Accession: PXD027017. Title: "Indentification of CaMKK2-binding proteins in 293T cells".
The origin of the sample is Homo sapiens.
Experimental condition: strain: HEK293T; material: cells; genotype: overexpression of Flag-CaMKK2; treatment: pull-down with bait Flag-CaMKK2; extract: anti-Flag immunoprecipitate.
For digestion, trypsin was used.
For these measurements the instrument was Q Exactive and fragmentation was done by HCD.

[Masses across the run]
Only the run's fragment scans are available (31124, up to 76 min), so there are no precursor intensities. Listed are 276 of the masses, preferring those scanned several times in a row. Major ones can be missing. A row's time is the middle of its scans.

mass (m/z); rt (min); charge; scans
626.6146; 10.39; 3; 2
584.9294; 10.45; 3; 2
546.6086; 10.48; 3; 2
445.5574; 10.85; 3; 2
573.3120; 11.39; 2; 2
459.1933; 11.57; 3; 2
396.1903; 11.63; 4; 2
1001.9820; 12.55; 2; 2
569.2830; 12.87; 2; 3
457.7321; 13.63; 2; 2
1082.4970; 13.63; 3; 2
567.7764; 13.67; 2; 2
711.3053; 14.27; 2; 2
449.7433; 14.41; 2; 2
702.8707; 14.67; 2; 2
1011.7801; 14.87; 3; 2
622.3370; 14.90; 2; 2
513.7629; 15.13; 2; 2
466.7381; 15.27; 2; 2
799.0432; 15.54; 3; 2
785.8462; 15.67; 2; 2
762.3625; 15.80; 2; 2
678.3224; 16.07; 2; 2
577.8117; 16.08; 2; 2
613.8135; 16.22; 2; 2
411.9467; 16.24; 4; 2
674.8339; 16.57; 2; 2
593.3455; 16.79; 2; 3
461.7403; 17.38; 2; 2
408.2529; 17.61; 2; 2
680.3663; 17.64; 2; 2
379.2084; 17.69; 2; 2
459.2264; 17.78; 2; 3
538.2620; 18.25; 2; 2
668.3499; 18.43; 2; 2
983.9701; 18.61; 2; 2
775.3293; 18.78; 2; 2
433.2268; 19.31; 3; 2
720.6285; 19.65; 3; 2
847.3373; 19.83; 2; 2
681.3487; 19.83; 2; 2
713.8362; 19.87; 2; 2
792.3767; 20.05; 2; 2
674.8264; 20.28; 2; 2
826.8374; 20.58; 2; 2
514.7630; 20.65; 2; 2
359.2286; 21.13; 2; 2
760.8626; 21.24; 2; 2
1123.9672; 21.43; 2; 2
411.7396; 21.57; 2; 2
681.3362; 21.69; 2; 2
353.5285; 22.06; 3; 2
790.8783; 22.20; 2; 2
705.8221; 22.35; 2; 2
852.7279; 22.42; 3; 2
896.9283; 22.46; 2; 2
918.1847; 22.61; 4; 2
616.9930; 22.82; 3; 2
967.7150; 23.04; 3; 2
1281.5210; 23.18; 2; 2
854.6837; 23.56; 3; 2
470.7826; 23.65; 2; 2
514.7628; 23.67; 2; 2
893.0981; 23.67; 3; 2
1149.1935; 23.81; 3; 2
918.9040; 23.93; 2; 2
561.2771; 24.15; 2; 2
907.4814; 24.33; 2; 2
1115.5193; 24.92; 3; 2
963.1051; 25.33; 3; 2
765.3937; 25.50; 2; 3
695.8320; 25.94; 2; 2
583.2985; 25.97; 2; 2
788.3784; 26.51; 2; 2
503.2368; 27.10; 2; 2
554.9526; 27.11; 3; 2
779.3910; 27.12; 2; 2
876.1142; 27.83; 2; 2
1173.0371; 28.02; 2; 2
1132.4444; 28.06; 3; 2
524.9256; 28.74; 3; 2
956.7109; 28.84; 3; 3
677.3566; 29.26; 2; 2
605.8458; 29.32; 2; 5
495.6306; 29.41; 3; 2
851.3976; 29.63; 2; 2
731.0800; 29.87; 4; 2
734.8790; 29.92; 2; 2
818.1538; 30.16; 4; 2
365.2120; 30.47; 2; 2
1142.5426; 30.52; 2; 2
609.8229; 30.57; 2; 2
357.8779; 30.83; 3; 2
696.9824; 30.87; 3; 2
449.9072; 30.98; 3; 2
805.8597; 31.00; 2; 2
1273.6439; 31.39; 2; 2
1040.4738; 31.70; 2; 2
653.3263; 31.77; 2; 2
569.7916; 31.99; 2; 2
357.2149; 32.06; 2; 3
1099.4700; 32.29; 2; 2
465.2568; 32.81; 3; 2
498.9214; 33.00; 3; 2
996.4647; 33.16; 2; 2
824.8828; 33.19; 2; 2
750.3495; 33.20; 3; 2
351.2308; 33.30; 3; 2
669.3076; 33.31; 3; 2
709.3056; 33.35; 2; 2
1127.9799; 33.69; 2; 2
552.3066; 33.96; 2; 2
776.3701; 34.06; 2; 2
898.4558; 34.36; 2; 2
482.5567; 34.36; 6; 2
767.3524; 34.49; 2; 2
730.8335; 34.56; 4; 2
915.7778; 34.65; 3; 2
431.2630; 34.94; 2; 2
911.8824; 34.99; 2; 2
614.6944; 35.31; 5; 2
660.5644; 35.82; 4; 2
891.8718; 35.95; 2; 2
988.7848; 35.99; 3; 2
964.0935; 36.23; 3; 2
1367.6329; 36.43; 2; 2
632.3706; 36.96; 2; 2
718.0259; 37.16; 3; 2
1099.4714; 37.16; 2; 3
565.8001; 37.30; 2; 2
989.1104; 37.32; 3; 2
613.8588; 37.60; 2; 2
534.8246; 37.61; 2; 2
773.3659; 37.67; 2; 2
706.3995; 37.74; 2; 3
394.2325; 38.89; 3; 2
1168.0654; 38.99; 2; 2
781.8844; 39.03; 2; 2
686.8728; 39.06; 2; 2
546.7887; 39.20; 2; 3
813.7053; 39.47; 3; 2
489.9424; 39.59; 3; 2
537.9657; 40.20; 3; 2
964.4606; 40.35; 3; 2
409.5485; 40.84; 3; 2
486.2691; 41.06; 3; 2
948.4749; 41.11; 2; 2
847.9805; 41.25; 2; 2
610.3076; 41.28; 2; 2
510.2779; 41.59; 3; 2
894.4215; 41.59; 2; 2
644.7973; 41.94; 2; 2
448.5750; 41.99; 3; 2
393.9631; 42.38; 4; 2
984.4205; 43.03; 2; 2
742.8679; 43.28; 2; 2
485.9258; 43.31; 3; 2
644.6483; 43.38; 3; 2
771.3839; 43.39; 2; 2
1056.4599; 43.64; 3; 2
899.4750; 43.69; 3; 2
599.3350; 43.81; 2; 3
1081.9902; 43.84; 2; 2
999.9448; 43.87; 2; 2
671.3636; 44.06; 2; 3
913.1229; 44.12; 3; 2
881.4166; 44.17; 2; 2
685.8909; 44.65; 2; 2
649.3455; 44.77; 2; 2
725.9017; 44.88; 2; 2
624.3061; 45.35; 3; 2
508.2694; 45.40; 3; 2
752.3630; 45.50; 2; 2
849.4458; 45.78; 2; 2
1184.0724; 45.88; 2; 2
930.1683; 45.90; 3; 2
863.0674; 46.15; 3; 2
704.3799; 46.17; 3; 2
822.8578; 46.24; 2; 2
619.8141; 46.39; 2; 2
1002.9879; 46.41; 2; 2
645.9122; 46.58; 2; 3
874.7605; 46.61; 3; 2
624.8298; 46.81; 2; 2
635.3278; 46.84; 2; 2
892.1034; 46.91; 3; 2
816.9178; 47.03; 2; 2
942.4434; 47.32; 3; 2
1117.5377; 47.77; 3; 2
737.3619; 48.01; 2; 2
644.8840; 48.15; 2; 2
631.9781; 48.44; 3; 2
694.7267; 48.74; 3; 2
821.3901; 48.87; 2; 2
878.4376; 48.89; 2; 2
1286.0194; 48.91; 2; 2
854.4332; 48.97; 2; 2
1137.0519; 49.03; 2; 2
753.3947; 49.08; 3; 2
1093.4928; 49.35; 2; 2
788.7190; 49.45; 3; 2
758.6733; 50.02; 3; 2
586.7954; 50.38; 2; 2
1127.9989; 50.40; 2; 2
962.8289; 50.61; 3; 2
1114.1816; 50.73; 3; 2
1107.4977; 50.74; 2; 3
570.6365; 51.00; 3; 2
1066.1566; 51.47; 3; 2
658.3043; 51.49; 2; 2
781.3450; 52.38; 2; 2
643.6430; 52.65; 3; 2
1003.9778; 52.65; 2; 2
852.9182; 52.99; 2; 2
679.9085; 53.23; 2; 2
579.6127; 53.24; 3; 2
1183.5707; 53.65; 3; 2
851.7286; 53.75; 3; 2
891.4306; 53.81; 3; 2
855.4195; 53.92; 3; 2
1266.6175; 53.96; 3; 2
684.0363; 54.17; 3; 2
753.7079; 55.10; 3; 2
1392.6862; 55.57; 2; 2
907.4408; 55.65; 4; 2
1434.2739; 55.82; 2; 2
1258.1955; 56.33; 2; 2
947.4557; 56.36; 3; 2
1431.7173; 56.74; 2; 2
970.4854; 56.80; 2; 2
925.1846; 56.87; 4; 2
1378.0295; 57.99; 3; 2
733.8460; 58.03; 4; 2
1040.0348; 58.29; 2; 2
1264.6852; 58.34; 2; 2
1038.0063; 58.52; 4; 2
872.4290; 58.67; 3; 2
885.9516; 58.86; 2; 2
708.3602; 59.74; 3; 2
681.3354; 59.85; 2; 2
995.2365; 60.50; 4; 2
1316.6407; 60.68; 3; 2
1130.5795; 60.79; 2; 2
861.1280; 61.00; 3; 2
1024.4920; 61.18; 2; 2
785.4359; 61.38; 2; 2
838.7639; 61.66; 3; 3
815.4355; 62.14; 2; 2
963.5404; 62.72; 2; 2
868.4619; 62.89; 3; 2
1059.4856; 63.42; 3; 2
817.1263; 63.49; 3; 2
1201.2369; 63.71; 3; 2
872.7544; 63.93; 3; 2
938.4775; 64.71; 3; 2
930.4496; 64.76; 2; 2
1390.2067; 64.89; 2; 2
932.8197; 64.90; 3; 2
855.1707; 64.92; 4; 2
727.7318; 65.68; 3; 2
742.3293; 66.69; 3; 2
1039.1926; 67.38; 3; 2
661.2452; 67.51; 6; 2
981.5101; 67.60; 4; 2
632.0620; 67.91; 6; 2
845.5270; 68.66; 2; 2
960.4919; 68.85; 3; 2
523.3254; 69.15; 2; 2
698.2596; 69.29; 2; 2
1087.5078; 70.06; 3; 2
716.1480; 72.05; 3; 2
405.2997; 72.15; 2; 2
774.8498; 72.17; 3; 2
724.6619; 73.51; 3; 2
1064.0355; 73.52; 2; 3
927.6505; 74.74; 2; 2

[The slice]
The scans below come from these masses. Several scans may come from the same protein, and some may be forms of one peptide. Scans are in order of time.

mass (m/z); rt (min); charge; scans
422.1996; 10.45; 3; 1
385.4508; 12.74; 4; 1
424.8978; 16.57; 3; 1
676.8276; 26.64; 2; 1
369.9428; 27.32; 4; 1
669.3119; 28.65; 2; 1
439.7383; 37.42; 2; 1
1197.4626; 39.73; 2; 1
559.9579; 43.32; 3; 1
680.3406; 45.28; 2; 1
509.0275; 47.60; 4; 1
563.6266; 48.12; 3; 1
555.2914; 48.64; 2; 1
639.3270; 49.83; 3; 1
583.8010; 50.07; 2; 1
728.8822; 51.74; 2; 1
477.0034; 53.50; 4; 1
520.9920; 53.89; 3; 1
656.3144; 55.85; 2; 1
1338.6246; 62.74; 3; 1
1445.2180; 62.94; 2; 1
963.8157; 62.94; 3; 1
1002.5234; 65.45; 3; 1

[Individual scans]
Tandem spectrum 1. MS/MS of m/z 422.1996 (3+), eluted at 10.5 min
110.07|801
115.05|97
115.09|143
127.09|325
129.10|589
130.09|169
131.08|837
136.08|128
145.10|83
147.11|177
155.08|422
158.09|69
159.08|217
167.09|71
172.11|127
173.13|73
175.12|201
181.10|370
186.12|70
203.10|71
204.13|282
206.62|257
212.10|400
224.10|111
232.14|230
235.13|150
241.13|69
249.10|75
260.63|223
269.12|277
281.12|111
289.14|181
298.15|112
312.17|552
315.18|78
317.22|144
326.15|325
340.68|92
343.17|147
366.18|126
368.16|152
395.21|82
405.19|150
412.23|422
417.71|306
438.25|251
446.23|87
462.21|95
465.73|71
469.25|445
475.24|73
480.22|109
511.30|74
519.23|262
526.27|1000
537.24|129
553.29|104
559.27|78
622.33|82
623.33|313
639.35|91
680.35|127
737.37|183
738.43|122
Possible peptides: no confident match

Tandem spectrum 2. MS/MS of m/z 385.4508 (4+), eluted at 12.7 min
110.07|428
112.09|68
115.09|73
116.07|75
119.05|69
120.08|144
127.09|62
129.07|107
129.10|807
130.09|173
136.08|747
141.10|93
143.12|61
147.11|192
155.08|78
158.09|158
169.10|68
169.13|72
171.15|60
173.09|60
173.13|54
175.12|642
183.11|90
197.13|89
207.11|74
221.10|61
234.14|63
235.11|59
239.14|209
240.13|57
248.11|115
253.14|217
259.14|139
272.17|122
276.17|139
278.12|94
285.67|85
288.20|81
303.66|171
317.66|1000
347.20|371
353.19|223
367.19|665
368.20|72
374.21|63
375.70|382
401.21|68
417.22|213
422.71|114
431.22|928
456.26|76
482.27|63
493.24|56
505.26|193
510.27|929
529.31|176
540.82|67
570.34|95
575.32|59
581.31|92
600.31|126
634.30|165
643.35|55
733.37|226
Possible peptides: {"RNPHEVQPAYATR": "99%"}
Protein: Egl nine homolog 1 (EGLN1, Q9GZT9)
Peak identities:
ion	m/z
imm(H)	110.07
imm(R-NH3)	112.09
imm(Y)	136.08
int. PA-CO	141.10
int. AT-H2O	155.08
y1-NH3	158.09
int. PA	169.10
int. AT	173.09
y1	175.12
b4 2+	253.14
y2-NH3	259.14
y2	276.17
b5 2+	317.66
y3	347.20
b6 2+	367.19
b7-NH3 2+	422.71
b7 2+	431.22
y4-NH3	493.24
b4	505.26
y4	510.27
y5	581.31
b5	634.30
b6	733.37

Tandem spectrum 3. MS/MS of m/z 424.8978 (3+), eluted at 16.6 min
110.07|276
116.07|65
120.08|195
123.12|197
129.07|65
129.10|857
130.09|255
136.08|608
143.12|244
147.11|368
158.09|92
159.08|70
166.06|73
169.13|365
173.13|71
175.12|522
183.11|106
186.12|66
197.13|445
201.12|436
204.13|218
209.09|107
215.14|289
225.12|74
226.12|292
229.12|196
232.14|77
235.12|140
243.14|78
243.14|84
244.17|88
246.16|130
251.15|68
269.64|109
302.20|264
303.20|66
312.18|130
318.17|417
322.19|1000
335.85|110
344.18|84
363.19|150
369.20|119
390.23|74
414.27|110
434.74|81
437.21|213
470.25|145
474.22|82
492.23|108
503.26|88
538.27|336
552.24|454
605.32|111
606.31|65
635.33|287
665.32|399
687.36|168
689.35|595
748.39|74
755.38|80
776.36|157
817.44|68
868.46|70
Possible peptides: {"VELNKPSDSVGK": "99%"}
Protein: Egl nine homolog 1 (EGLN1, Q9GZT9)
Peak identities:
ion	m/z
y1-H2O	129.10
y1-NH3	130.09
y1	147.11
y2-H2O	186.12
a2	201.12
y2	204.13
b2	229.12
y3	303.20
y4	390.23
y7	689.35
y8	817.44

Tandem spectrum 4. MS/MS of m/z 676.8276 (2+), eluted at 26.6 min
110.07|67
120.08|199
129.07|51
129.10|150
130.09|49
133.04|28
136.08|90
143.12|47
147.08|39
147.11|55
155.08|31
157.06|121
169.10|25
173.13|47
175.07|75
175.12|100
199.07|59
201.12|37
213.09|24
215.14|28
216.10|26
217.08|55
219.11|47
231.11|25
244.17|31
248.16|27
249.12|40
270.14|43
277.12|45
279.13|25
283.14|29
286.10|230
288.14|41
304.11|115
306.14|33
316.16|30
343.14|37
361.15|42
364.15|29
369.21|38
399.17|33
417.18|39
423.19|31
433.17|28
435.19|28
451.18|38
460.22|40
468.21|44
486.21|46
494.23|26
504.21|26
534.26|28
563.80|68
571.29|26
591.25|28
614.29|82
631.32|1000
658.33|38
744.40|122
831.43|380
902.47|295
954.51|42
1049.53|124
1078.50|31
Possible peptides: {"SSEFASIPANSSR": "99%"}
Protein: G2 and S phase-expressed protein 1 (GTSE1, Q9NYZ3)
Peak identities:
ion	m/z
imm(F)	120.08
a2	147.08
b2-H2O	157.06
int. PA	169.10
int. SI-CO	173.13
b2	175.07
y1	175.12
int. SE-H2O	199.07
int. SI	201.12
int. SE	217.08
int. FA	219.11
int. EF-CO	249.12
int. EF	277.12
int. PAN	283.14
b3-H2O	286.10
int. FAS-H2O	288.14
b3	304.11
int. FAS	306.14
y6 2+	316.16
int. SEF	364.15
int. ASIP	369.21
a4	423.19
b4-H2O	433.17
int. SEFA	435.19
b4	451.18
b5-H2O	504.21
y5	534.26
y6-NH3	614.29
y6	631.32
y7	744.40
y8	831.43
y9	902.47
y10	1049.53

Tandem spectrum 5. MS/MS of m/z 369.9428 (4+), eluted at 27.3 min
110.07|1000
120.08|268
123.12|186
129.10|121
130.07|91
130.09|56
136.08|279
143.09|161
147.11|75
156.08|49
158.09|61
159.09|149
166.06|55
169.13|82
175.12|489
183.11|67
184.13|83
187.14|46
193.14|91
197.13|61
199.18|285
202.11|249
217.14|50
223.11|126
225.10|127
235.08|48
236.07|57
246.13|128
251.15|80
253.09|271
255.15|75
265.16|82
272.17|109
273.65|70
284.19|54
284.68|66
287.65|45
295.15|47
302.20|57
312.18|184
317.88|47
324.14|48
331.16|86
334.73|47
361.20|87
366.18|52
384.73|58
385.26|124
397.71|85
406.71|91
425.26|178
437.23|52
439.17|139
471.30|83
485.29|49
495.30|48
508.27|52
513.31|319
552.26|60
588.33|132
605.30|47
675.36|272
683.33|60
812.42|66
Possible peptides: {"LDHWIHSYLHR": "99%"}
Protein: 1-phosphatidylinositol 4,5-bisphosphate phosphodiesterase delta-3 (PLCD3, Q8N3E9)
Peak identities:
ion	m/z
imm(H)	110.07
imm(Y)	136.08
y1-NH3	158.09
imm(W)	159.09
y1	175.12
y2-NH3	295.15
y2	312.18
b3	366.18
y6-H2O 2+	397.71
y3	425.26
int. HWI	437.23
int. DHW	439.17
b4	552.26
y4	588.33
y5	675.36
y6	812.42

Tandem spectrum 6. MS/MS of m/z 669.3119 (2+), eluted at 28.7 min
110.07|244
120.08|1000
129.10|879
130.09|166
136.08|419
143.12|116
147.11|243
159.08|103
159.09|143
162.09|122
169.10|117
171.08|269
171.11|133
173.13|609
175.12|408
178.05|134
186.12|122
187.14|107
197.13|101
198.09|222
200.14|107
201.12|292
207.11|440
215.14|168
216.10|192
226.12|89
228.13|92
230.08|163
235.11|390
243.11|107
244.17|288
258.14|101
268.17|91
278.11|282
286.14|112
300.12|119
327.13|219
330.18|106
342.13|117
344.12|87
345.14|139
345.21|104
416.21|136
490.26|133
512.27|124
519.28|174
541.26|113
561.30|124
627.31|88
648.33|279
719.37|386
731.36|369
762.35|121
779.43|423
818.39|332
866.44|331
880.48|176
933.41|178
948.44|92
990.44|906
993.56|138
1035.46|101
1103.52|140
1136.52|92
Possible peptides: {"FSIGDSPDSSTPK": "99%"}
Protein: G2 and S phase-expressed protein 1 (GTSE1, Q9NYZ3)
Peak identities:
ion	m/z
imm(F)	120.08
y1-H2O	129.10
y1-NH3	130.09
y1	147.11
a2	207.11
b2	235.11
y2	244.17
int. SIG	258.14
int. IGD	286.14
int. DSP	300.12
b3-H2O	330.18
y3	345.21
y5	519.28
y7	731.36
y8	818.39
y9	933.41
y10	990.44
y11	1103.52

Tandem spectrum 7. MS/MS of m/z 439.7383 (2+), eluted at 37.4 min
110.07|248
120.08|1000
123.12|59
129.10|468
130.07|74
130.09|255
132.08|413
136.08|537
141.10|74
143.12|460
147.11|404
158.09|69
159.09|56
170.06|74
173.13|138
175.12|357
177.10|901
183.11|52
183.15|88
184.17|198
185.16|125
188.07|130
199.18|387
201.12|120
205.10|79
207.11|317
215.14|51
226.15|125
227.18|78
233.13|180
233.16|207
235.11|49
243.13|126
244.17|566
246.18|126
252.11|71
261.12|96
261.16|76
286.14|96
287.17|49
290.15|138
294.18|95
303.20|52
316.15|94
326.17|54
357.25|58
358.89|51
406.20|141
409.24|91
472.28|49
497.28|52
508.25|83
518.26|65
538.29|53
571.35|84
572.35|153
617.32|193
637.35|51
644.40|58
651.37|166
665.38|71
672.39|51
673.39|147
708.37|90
Possible peptides: {"KEM[Oxidation]LDVK": "60%"}
Protein: Flotillin-2 (FLOT2, Q14254), if the peptide is right
Peak identities:
ion	m/z
y1-H2O	129.10
y1-NH3	130.09
y1	147.11
y2	246.18
b4	518.26

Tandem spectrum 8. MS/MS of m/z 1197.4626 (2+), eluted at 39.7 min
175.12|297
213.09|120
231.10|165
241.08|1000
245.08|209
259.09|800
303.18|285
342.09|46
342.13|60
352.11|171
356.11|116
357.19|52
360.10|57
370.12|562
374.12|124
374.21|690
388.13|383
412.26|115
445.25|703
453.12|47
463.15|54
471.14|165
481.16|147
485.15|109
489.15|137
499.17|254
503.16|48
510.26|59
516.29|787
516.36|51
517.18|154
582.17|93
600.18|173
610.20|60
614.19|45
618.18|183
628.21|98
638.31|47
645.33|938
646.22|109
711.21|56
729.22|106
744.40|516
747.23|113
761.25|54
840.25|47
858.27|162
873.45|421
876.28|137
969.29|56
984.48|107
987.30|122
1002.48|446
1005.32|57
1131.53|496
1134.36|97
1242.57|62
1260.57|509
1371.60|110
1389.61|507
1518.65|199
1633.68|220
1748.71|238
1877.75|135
Possible peptides: {"EEEEEDDEEEEEEVEAAAQR": "99%"}
Protein: 1-phosphatidylinositol 4,5-bisphosphate phosphodiesterase delta-3 (PLCD3, Q8N3E9)
Peak identities:
ion	m/z
y1	175.12
a2	231.10
b2-H2O	241.08
int. ED	245.08
b2	259.09
y2	303.18
int. EDD-H2O	342.09
int. EED-H2O	356.11
y3-NH3	357.19
int. EDD	360.10
b3-H2O	370.12
int. EED	374.12
y3	374.21
b3	388.13
y4	445.25
int. EEDD	489.15
b4-H2O	499.17
int. EEED	503.16
y5	516.29
b4	517.18
b5-H2O	628.21
y6	645.33
b5	646.22
y7	744.40
b6	761.25
b7-H2O	858.27
y8	873.45
b7	876.28
y9-H2O	984.48
b8-H2O	987.30
y9	1002.48
b8	1005.32
y10	1131.53
b9	1134.36
y11-H2O	1242.57
y11	1260.57
y12-H2O	1371.60
y12	1389.61
y13	1518.65
y14	1633.68
y15	1748.71
y16	1877.75

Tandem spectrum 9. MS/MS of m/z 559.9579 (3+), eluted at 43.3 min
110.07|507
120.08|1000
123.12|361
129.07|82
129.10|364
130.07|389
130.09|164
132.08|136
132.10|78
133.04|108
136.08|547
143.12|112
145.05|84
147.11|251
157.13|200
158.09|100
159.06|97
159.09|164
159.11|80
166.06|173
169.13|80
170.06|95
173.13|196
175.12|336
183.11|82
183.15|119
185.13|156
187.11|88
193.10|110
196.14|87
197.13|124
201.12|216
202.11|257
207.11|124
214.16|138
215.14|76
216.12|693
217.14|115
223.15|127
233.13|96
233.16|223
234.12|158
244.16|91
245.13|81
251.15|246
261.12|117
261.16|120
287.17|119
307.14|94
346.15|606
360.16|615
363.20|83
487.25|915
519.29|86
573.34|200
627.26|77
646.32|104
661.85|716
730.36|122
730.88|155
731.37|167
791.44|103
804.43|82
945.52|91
Possible peptides: {"IPKFSIGDSPDSSTPK picked at isotope +2": "45%"}
Protein: G2 and S phase-expressed protein 1 (GTSE1, Q9NYZ3), if the peptide is right
Peak identities:
ion	m/z
imm(F)	120.08
y1-H2O	129.10
y1-NH3	130.09
y1	147.11
a2	183.15
y2	244.16
b5 2+	287.17
y5	519.29
b5	573.34
y7	731.37
b9	945.52

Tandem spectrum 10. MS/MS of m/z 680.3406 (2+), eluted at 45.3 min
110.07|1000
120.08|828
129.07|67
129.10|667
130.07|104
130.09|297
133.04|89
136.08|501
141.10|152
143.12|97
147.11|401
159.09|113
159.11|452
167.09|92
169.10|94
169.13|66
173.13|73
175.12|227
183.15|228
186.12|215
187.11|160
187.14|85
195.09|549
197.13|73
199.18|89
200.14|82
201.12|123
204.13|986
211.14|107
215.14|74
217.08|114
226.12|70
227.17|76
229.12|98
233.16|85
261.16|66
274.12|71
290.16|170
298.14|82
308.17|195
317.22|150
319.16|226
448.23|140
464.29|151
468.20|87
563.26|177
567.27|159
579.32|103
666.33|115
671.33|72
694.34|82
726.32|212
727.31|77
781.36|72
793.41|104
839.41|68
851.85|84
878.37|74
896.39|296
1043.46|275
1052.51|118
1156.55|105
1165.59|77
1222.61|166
Possible peptides: {"HGIC[Carbamidomethyl]VVDDFLGK": "99%"}
Protein: Egl nine homolog 1 (EGLN1, Q9GZT9)
Peak identities:
ion	m/z
imm(H)	110.07
imm(F)	120.08
y1-H2O	129.10
y1-NH3	130.09
imm(C(cam))	133.04
y1	147.11
a2	167.09
y2-H2O	186.12
y2-NH3	187.11
b2	195.09
y2	204.13
b3-H2O	290.16
b3	308.17
y3	317.22
y4	464.29
b4	468.20
b5	567.27
y5	579.32
b6	666.33
precursor-H2O 2+	671.33
y6	694.34
b7	781.36
y7	793.41
b8	896.39
b9	1043.46
y9	1052.51
b10	1156.55
y10	1165.59
y11	1222.61

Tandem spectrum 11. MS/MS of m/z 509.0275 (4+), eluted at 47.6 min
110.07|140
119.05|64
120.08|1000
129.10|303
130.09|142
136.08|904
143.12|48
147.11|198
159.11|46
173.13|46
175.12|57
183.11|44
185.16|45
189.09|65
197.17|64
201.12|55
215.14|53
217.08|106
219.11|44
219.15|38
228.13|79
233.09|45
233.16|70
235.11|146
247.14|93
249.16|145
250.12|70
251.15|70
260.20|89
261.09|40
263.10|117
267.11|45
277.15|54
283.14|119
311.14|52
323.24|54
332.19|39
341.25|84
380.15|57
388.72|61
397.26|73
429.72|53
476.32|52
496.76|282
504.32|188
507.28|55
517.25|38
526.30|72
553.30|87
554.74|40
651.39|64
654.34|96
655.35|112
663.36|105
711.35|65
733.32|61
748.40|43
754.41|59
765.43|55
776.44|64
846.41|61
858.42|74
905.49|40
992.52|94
Possible peptides: {"KVIYFNYLSELHEHLK": "99%"}
Protein: Rho GTPase-activating protein 8 (ARHGAP8, P85298)
Peak identities:
ion	m/z
imm(H)	110.07
imm(F)	120.08
y1-H2O	129.10
y1-NH3	130.09
imm(Y)	136.08
y1	147.11
int. LS-CO	173.13
int. LS-H2O	183.11
int. SE-CO	189.09
int. LS	201.12
int. SE	217.08
int. IY-CO	249.16
int. LH	251.15
y2	260.20
int. HE	267.11
int. IY	277.15
int. YF-CO	283.14
int. YF	311.14
b3-H2O	323.24
b3	341.25
y6 2+	388.72
y3	397.26
a4	476.32
y8 2+	496.76
b4	504.32
int. LHEH	517.25
y4	526.30
y9 2+	553.30
b5	651.39
y5	663.36
b6-NH3	748.40
b6	765.43
y6	776.44
y8	992.52

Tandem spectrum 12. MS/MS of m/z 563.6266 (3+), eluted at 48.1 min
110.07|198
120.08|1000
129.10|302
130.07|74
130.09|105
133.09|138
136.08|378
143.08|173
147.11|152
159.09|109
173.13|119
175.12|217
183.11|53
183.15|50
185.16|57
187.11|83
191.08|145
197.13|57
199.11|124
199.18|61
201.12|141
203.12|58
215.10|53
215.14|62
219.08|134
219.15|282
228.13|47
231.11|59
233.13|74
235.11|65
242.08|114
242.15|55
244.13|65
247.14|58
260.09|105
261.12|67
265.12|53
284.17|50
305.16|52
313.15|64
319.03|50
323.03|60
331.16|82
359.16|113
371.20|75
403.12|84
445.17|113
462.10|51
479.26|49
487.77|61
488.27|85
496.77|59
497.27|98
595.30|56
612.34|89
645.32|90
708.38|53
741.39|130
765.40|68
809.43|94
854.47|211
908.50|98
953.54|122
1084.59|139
Possible peptides: {"VFDSGVMVIELQSHK": "99%"}
Protein: Vacuolar protein-sorting-associated protein 36 (VPS36, Q86VN1)
Peak identities:
ion	m/z
imm(H)	110.07
imm(F)	120.08
y1-H2O	129.10
y1-NH3	130.09
y1	147.11
a2	219.15
int. DSG-H2O	242.08
int. SGV	244.13
b2	247.14
int. DSG	260.09
y2	284.17
int. DSGV	359.16
y3	371.20
y5	612.34
y6	741.39
y7	854.47
y8	953.54
y9	1084.59

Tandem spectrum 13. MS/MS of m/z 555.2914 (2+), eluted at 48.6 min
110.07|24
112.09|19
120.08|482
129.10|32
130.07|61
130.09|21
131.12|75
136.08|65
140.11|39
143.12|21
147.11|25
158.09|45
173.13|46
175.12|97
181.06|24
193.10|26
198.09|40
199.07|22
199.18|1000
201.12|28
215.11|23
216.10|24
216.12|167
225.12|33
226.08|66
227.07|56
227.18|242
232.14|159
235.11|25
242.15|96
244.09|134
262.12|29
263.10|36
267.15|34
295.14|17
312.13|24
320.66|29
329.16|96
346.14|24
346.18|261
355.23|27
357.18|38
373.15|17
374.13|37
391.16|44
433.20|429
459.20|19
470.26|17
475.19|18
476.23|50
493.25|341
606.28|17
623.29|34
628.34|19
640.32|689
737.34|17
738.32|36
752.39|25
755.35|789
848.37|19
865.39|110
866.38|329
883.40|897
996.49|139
Possible peptides: {"LLQDFFNGR": "99%"}
Protein: Heat shock 70 kDa protein 1A (HSPA1A, P0DMV8)
Peak identities:
ion	m/z
imm(R-NH3)	112.09
imm(F)	120.08
y1-NH3	158.09
y1	175.12
a2	199.18
y2-NH3	215.11
int. QD-CO	216.10
b2	227.18
y2	232.14
int. DF-CO	235.11
int. LQ	242.15
int. QD	244.09
int. FN	262.12
int. DF	263.10
int. FF-CO	267.15
int. FF	295.14
y5 2+	320.66
y3-NH3	329.16
y3	346.18
b3	355.23
int. QDF	391.16
y7-H2O 2+	433.20
b4	470.26
y4-NH3	476.23
y4	493.25
y5-NH3	623.29
y5	640.32
y6-H2O	737.34
y6-NH3	738.32
y6	755.35
y7-H2O	865.39
y7-NH3	866.38
y7	883.40
y8	996.49

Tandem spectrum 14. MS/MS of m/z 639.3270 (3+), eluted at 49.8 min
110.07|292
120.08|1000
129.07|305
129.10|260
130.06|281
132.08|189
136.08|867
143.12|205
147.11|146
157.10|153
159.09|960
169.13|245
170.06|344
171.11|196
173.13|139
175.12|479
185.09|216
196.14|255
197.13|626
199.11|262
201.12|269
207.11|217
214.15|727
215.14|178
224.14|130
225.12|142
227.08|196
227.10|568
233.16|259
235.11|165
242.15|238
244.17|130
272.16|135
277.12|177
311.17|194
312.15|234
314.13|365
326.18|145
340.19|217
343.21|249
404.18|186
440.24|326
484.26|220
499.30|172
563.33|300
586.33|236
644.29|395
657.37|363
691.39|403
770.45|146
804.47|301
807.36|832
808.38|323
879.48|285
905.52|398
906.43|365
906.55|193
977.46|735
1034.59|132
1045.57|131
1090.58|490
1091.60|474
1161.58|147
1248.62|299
Possible peptides: {"QISPELSALAVYC[Carbamidomethyl]HATR": "99%"}
Protein: 1-phosphatidylinositol 4,5-bisphosphate phosphodiesterase delta-3 (PLCD3, Q8N3E9)
Peak identities:
ion	m/z
imm(H)	110.07
imm(Y)	136.08
y1	175.12
a2	214.15
b2-H2O	224.14
b2-NH3	225.12
b2	242.15
int. LSA	272.16
b3-H2O	311.17
b3-NH3	312.15
y5-NH3 2+	314.13
int. PEL	340.19
y6 2+	404.18
y4	484.26
y5	644.29
y6	807.36
y7	906.43
y8	977.46
y10	1161.58
y11	1248.62
Another precursor seems to contribute: WGQTLQFQLR (2+, m/z 638.85): y4 563.33, y5 691.39, y6 804.47, y7 905.52

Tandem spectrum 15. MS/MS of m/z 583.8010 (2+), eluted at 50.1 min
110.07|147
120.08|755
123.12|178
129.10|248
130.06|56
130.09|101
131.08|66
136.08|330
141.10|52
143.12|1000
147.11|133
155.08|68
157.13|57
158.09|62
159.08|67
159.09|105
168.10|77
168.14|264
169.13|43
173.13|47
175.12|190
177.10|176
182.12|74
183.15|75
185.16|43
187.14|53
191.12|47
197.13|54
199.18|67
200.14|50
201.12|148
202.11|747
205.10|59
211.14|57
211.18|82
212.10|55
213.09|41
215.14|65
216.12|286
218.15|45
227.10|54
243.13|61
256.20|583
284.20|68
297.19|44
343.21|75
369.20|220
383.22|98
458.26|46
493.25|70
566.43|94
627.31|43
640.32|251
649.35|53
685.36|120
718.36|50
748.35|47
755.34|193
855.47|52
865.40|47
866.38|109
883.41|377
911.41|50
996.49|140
Against scan 13, this peptide measures about 57.02 Da heavier. Shared peaks include that scan's y1, y4, y5, y6, y7 and y8. Shifted by that mass: that scan's b2 to 284.20.
Possible peptides: {"[Carbamidomethyl]-LLQDFFNGR": "75%"}
Protein: Heat shock 70 kDa protein 1A (HSPA1A, P0DMV8), if the peptide is right
Peak identities:
ion	m/z
imm(F)	120.08
a1	143.12
y1-NH3	158.09
y1	175.12
a2	256.20
b2	284.20
y4	493.25
y5	640.32
y6	755.34
y7-H2O	865.40
y7-NH3	866.38
y7	883.41
y8	996.49

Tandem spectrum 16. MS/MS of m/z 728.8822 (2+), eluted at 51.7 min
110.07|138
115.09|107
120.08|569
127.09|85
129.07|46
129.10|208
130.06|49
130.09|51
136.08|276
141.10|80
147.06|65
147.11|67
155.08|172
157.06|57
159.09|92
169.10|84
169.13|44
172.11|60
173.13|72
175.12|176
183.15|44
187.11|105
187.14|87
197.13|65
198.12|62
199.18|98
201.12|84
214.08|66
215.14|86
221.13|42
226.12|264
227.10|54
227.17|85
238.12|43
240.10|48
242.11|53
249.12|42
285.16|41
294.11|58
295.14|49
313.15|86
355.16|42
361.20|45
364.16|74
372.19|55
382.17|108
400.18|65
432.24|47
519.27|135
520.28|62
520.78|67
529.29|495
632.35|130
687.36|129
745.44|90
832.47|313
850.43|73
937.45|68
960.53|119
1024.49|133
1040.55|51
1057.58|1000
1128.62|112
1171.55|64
Possible peptides: {"SSGPAPQSLLSAWR": "99%"}
Protein: G2 and S phase-expressed protein 1 (GTSE1, Q9NYZ3)
Peak identities:
ion	m/z
int. GP-CO	127.09
int. PA-CO	141.10
int. GP	155.08
b2-H2O	157.06
imm(W)	159.09
int. PA	169.10
int. SL-CO	173.13
y1	175.12
int. PQ-CO	198.12
int. LL-CO	199.18
int. SL	201.12
b3-H2O	214.08
int. PQ	226.12
int. LL	227.17
int. SGP	242.11
int. PQS-H2O	295.14
int. PQS	313.15
y2	361.20
a5	372.19
b5-H2O	382.17
b5	400.18
y3	432.24
y4	519.27
y9-H2O 2+	520.28
y9-NH3 2+	520.78
y9 2+	529.29
y5	632.35
y6	745.44
y7	832.47
y8	960.53
y9-NH3	1040.55
y9	1057.58
y10	1128.62

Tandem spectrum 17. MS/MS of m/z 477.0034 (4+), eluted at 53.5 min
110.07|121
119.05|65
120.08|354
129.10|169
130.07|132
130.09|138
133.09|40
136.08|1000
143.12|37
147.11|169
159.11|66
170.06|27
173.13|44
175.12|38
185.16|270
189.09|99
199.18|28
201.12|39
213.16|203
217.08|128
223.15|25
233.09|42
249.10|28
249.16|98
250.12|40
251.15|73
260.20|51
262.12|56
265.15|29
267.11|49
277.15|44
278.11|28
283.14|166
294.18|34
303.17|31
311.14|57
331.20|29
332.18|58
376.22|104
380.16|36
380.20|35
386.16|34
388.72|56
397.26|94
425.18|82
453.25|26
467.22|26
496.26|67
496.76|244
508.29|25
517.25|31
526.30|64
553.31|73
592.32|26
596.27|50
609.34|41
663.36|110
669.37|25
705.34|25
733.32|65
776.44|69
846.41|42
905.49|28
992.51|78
Against scan 11, the neutral mass is about 128.10 Da lighter. The peaks in common include that scan's y3, y4, y5, y6, y6 2+, y8, y8 2+ and y9 2+. Shifted by that mass: that scan's b3 to 213.16 (b2 here), b4 to 376.22 (b3 here).
Possible peptides: {"VIYFNYLSELHEHLK": "99%"}
Protein: Rho GTPase-activating protein 8 (ARHGAP8, P85298)
Peak identities:
ion	m/z
imm(H)	110.07
imm(F)	120.08
y1-H2O	129.10
y1-NH3	130.09
imm(Y)	136.08
y1	147.11
int. LS-CO	173.13
a2	185.16
int. SE-CO	189.09
int. LS	201.12
b2	213.16
int. SE	217.08
int. LH-CO	223.15
int. HE-H2O	249.10
int. IY-CO	249.16
int. NY-CO	250.12
int. LH	251.15
y2	260.20
int. FN	262.12
int. HE	267.11
int. IY	277.15
int. NY	278.11
int. YF-CO	283.14
int. YF	311.14
y5 2+	332.18
b3	376.22
int. ELH	380.20
y6 2+	388.72
y3	397.26
y7 2+	453.25
int. SELH	467.22
y8 2+	496.76
y4-H2O	508.29
int. LHEH	517.25
y4	526.30
y9 2+	553.31
y5	663.36
y6	776.44
y7	905.49
y8	992.51

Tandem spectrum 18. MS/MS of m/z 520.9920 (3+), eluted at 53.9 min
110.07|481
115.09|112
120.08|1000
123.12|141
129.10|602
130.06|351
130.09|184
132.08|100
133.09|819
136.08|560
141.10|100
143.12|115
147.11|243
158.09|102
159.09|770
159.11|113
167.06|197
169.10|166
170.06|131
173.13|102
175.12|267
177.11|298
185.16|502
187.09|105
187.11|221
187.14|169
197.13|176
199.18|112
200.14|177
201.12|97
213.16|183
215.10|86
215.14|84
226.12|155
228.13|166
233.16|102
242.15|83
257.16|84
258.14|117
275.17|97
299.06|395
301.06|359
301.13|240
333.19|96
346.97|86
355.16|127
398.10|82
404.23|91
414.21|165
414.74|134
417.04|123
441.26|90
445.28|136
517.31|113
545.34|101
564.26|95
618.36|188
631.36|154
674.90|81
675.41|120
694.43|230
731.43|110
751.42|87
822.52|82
Possible peptides: {"VLWNILKPLISHK": "90%"}
Protein: Rho GTPase-activating protein 8 (ARHGAP8, P85298)
Peak identities:
ion	m/z
imm(H)	110.07
y1-H2O	129.10
y1-NH3	130.09
y1	147.11
imm(W)	159.09
a2	185.16
b2	213.16
int. LWN	414.21
y11 2+	674.90
y11 2+ isotope	675.41
y6	694.43
y7	822.52

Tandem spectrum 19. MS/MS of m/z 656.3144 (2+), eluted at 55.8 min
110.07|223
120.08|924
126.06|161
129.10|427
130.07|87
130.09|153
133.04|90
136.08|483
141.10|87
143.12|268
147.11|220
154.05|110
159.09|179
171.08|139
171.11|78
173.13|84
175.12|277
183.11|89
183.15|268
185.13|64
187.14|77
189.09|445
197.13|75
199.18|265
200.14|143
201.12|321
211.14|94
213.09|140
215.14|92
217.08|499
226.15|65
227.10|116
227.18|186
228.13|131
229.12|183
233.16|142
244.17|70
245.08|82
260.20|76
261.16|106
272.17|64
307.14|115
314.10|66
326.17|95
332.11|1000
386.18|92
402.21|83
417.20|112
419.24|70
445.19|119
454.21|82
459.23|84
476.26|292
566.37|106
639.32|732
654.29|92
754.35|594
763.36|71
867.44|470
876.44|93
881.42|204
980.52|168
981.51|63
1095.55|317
Possible peptides: {"SEDLLDYGPFR": "99%"}
Protein: Dolichyl-diphosphooligosaccharide--protein glycosyltransferase subunit 1 (RPN1, P04843)
Peak identities:
ion	m/z
imm(F)	120.08
imm(Y)	136.08
y1	175.12
a2	189.09
int. LL-CO	199.18
int. DL-CO	201.12
b2	217.08
int. LL	227.18
int. DL	229.12
int. ED	245.08
b3-H2O	314.10
b3	332.11
y3-NH3	402.21
a4	417.20
y3	419.24
b4	445.19
y4-NH3	459.23
y4	476.26
y5	639.32
y6	754.35
y7	867.44
y8	980.52
y9	1095.55

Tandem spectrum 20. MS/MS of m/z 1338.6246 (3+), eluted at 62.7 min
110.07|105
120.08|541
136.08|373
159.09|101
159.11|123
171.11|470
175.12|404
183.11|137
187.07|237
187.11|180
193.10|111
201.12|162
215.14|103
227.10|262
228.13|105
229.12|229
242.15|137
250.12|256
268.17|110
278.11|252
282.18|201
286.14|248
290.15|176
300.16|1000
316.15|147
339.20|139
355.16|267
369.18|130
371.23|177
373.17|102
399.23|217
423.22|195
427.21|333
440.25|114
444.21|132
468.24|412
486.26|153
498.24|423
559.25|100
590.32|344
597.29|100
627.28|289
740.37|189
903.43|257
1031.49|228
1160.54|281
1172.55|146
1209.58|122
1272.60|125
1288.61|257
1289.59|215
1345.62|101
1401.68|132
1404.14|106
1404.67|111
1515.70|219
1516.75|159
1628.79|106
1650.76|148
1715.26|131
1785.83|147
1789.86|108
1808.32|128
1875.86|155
Possible peptides: {"LGEVSVESENYVQAVEEFQ[Deamidated]SC[Carbamidomethyl]LNLQEQYLEAHDR": "35%", "LGEVSVESEN[Deamidated]YVQAVEEFQSC[Carbamidomethyl]LNLQEQYLEAHDR": "30%", "LGEVSVESENYVQ[Deamidated]AVEEFQSC[Carbamidomethyl]LNLQEQYLEAHDR": "30%"}
The fragments leave the site open.
Protein: Nuclear autoantigenic sperm protein (NASP, P49321)
Peak identities under the best match:
ion	m/z
imm(H)	110.07
imm(F)	120.08
imm(Y)	136.08
int. VS-CO	159.11
b2	171.11
y1	175.12
int. GE	187.07
int. VS	187.11
int. EV-CO	201.12
int. VQ	228.13
int. EV	229.12
int. LQ	242.15
int. NY-CO	250.12
int. NY	278.11
int. GEV	286.14
y2	290.15
b3	300.16
int. EVS	316.15
a4	371.23
int. GEVS	373.17
b4	399.23
y3	427.21
b5-H2O	468.24
b5	486.26
y4	498.24
y5	627.28
y6	740.37
y7	903.43
y8	1031.49
y9	1160.54
b12-NH3	1289.59
y22-H2O 2+	1345.62
y11	1401.68
y23 2+	1404.14
y12	1515.70
y13	1628.79
y27 2+	1650.76
y28 2+	1715.26
y30 2+	1808.32
y15	1875.86

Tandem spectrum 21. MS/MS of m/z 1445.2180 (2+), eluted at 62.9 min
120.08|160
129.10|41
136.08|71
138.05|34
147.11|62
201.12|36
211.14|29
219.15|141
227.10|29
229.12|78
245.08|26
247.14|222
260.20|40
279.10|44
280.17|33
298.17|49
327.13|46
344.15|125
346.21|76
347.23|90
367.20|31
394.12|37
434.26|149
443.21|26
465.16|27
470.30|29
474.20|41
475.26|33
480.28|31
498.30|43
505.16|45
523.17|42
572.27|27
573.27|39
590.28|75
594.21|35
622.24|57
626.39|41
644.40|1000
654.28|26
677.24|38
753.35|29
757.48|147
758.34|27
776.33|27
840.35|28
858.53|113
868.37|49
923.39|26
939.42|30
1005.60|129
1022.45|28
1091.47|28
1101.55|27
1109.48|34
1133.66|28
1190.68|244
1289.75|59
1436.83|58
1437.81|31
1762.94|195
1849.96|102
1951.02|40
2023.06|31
Possible peptides: {"FVVEDYDATSPNDFVGQFTLPLSSLK": "99%"}
Protein: 1-phosphatidylinositol 4,5-bisphosphate phosphodiesterase delta-3 (PLCD3, Q8N3E9)
Peak identities:
ion	m/z
imm(F)	120.08
y1-H2O	129.10
imm(Y)	136.08
y1	147.11
int. LS	201.12
int. LP	211.14
a2	219.15
int. VE	229.12
int. ED	245.08
b2	247.14
y2	260.20
int. DY	279.10
int. PLS-H2O	280.17
int. PLS	298.17
int. PND	327.13
int. VED	344.15
b3	346.21
y3	347.23
int. DYD	394.12
y4	434.26
int. VVED	443.21
int. DYDA	465.16
int. PNDF	474.20
b4	475.26
int. EDYD	523.17
b5-H2O	572.27
int. PNDFV	573.27
b5	590.28
y6-H2O	626.39
y6	644.40
b6	753.35
y7	757.48
y8	858.53
b7	868.37
b8	939.42
y9	1005.60
b9-H2O	1022.45
b10-H2O	1109.48
y10	1133.66
y11	1190.68
y12	1289.75
y13	1436.83
y16	1762.94
y17	1849.96
y18	1951.02

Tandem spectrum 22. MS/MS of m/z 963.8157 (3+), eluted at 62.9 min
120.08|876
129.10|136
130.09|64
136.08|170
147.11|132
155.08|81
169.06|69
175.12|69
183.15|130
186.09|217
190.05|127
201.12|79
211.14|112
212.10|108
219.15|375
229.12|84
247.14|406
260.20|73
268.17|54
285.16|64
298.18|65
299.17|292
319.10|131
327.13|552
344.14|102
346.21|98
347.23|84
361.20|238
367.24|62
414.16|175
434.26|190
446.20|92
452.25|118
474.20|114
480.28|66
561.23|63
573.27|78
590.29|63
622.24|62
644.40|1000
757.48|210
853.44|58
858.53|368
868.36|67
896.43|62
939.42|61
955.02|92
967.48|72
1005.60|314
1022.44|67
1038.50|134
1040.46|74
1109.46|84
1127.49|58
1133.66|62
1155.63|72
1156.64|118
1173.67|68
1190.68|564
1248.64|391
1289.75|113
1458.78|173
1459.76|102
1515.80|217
The same neutral mass as scan 21, in a different charge state and at about the same time. Recurring here: scan 21's y4, y6, y7, y8, y9, y10, y11 and y12.
Possible peptides: {"FVVEDYDATSPNDFVGQFTLPLSSLK": "99%"}
Protein: 1-phosphatidylinositol 4,5-bisphosphate phosphodiesterase delta-3 (PLCD3, Q8N3E9)
Peak identities:
ion	m/z
imm(F)	120.08
y1-H2O	129.10
y1-NH3	130.09
imm(Y)	136.08
y1	147.11
int. LP-CO	183.15
int. GQ	186.09
int. LS	201.12
int. LP	211.14
int. PN	212.10
a2	219.15
int. VE	229.12
b2	247.14
y2	260.20
int. VGQ	285.16
int. PLS	298.18
int. PND	327.13
int. VED	344.14
b3	346.21
y3	347.23
int. SPND	414.16
y4	434.26
int. PNDF	474.20
int. PNDFV	573.27
b5	590.29
y6	644.40
y7	757.48
y8	858.53
y9	1005.60
b9-H2O	1022.44
b9	1040.46
b10	1127.49
y10	1133.66
y11	1190.68
y12	1289.75

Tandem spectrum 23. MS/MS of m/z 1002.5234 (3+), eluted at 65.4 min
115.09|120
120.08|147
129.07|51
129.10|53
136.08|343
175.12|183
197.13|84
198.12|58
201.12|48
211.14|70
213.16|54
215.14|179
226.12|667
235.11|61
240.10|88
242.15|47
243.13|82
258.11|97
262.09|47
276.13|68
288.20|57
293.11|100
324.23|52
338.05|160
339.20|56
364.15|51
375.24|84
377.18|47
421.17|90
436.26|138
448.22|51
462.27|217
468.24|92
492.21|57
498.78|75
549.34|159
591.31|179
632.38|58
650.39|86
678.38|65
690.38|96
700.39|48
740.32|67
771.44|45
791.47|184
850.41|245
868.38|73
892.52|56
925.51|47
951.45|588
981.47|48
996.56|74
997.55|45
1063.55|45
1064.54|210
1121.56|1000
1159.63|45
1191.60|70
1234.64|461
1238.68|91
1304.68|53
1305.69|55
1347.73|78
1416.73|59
Possible peptides: {"ELPQPLLTFQAYEQILGITC[Carbamidomethyl]VESSLR": "99%"}
Protein: Rho GTPase-activating protein 8 (ARHGAP8, P85298)
Peak identities:
ion	m/z
imm(F)	120.08
imm(Y)	136.08
y1	175.12
int. PQ-CO	198.12
int. SL	201.12
int. LP	211.14
a2	215.14
int. PQ	226.12
int. AY	235.11
int. EQ-H2O	240.10
int. QI	242.15
b2	243.13
int. EQ	258.11
int. TC[Carbamidomethyl]	262.09
int. FQ	276.13
y2	288.20
int. YE	293.11
int. PLL	324.23
int. LPQ	339.20
int. AYE	364.15
y3	375.24
int. TFQ	377.18
int. YEQ	421.17
int. LPQP	436.26
y4	462.27
b4	468.24
int. QAYE	492.21
int. PQPLL	549.34
y5	591.31
a6	650.39
b6	678.38
y6	690.38
b7	791.47
y7	850.41
b8	892.52
y8	951.45
y9	1064.54
y10	1121.56
y11	1234.64
b11	1238.68
y12	1347.73

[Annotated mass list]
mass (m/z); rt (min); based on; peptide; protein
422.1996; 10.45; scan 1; unlabelled; -
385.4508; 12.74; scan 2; RNPHEVQPAYATR; EGLN1
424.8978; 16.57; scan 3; VELNKPSDSVGK; EGLN1
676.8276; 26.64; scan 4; SSEFASIPANSSR; GTSE1
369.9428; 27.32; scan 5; LDHWIHSYLHR; PLCD3
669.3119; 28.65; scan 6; FSIGDSPDSSTPK; GTSE1
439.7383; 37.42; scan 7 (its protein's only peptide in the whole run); KEM[Oxidation]LDVK (uncertain); FLOT2, if the peptide is right (rests on one peptide)
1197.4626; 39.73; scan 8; EEEEEDDEEEEEEVEAAAQR; PLCD3
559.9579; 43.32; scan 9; IPKFSIGDSPDSSTPK picked at isotope +2 (only a guess); GTSE1, if the peptide is right
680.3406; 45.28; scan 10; HGIC[Carbamidomethyl]VVDDFLGK; EGLN1
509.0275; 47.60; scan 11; KVIYFNYLSELHEHLK; ARHGAP8
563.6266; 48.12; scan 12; VFDSGVMVIELQSHK; VPS36
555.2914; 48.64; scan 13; LLQDFFNGR; HSPA1A
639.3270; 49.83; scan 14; QISPELSALAVYC[Carbamidomethyl]HATR; PLCD3
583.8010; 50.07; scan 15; [Carbamidomethyl]-LLQDFFNGR (uncertain); HSPA1A, if the peptide is right
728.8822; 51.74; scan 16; SSGPAPQSLLSAWR; GTSE1
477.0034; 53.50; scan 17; VIYFNYLSELHEHLK; ARHGAP8
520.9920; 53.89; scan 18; VLWNILKPLISHK; ARHGAP8
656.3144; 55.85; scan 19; SEDLLDYGPFR; RPN1
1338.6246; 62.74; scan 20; LGEVSVESENYVQAVEEFQ[Deamidated]SC[Carbamidomethyl]LNLQEQYLEAHDR (site uncertain); NASP
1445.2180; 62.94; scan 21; FVVEDYDATSPNDFVGQFTLPLSSLK; PLCD3
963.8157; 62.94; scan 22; FVVEDYDATSPNDFVGQFTLPLSSLK; PLCD3
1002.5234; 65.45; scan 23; ELPQPLLTFQAYEQILGITC[Carbamidomethyl]VESSLR; ARHGAP8

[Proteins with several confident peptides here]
- Scans 2, 3 and 10: 3 peptides of Egl nine homolog 1 (EGLN1, Q9GZT9). These scans cover residues 205-216, 371-383 and 412-423 of its 426 residues.
- Scans 4, 6 and 16: 3 peptides of G2 and S phase-expressed protein 1 (GTSE1, Q9NYZ3). These scans cover residues 353-365, 475-487 and 513-526 of its 739 residues. Scan 9 may belong here too.
- Scans 5, 8, 14, 21 and 22: 4 peptides of 1-phosphatidylinositol 4,5-bisphosphate phosphodiesterase delta-3 (PLCD3, Q8N3E9). These scans cover residues 183-193, 499-518, 523-539 and 734-759 of its 789 residues.
- Scans 11, 17, 18 and 23: 4 peptides of Rho GTPase-activating protein 8 (ARHGAP8, P85298). These scans cover residues 150-162, 166-181 and 305-330 of its 464 residues.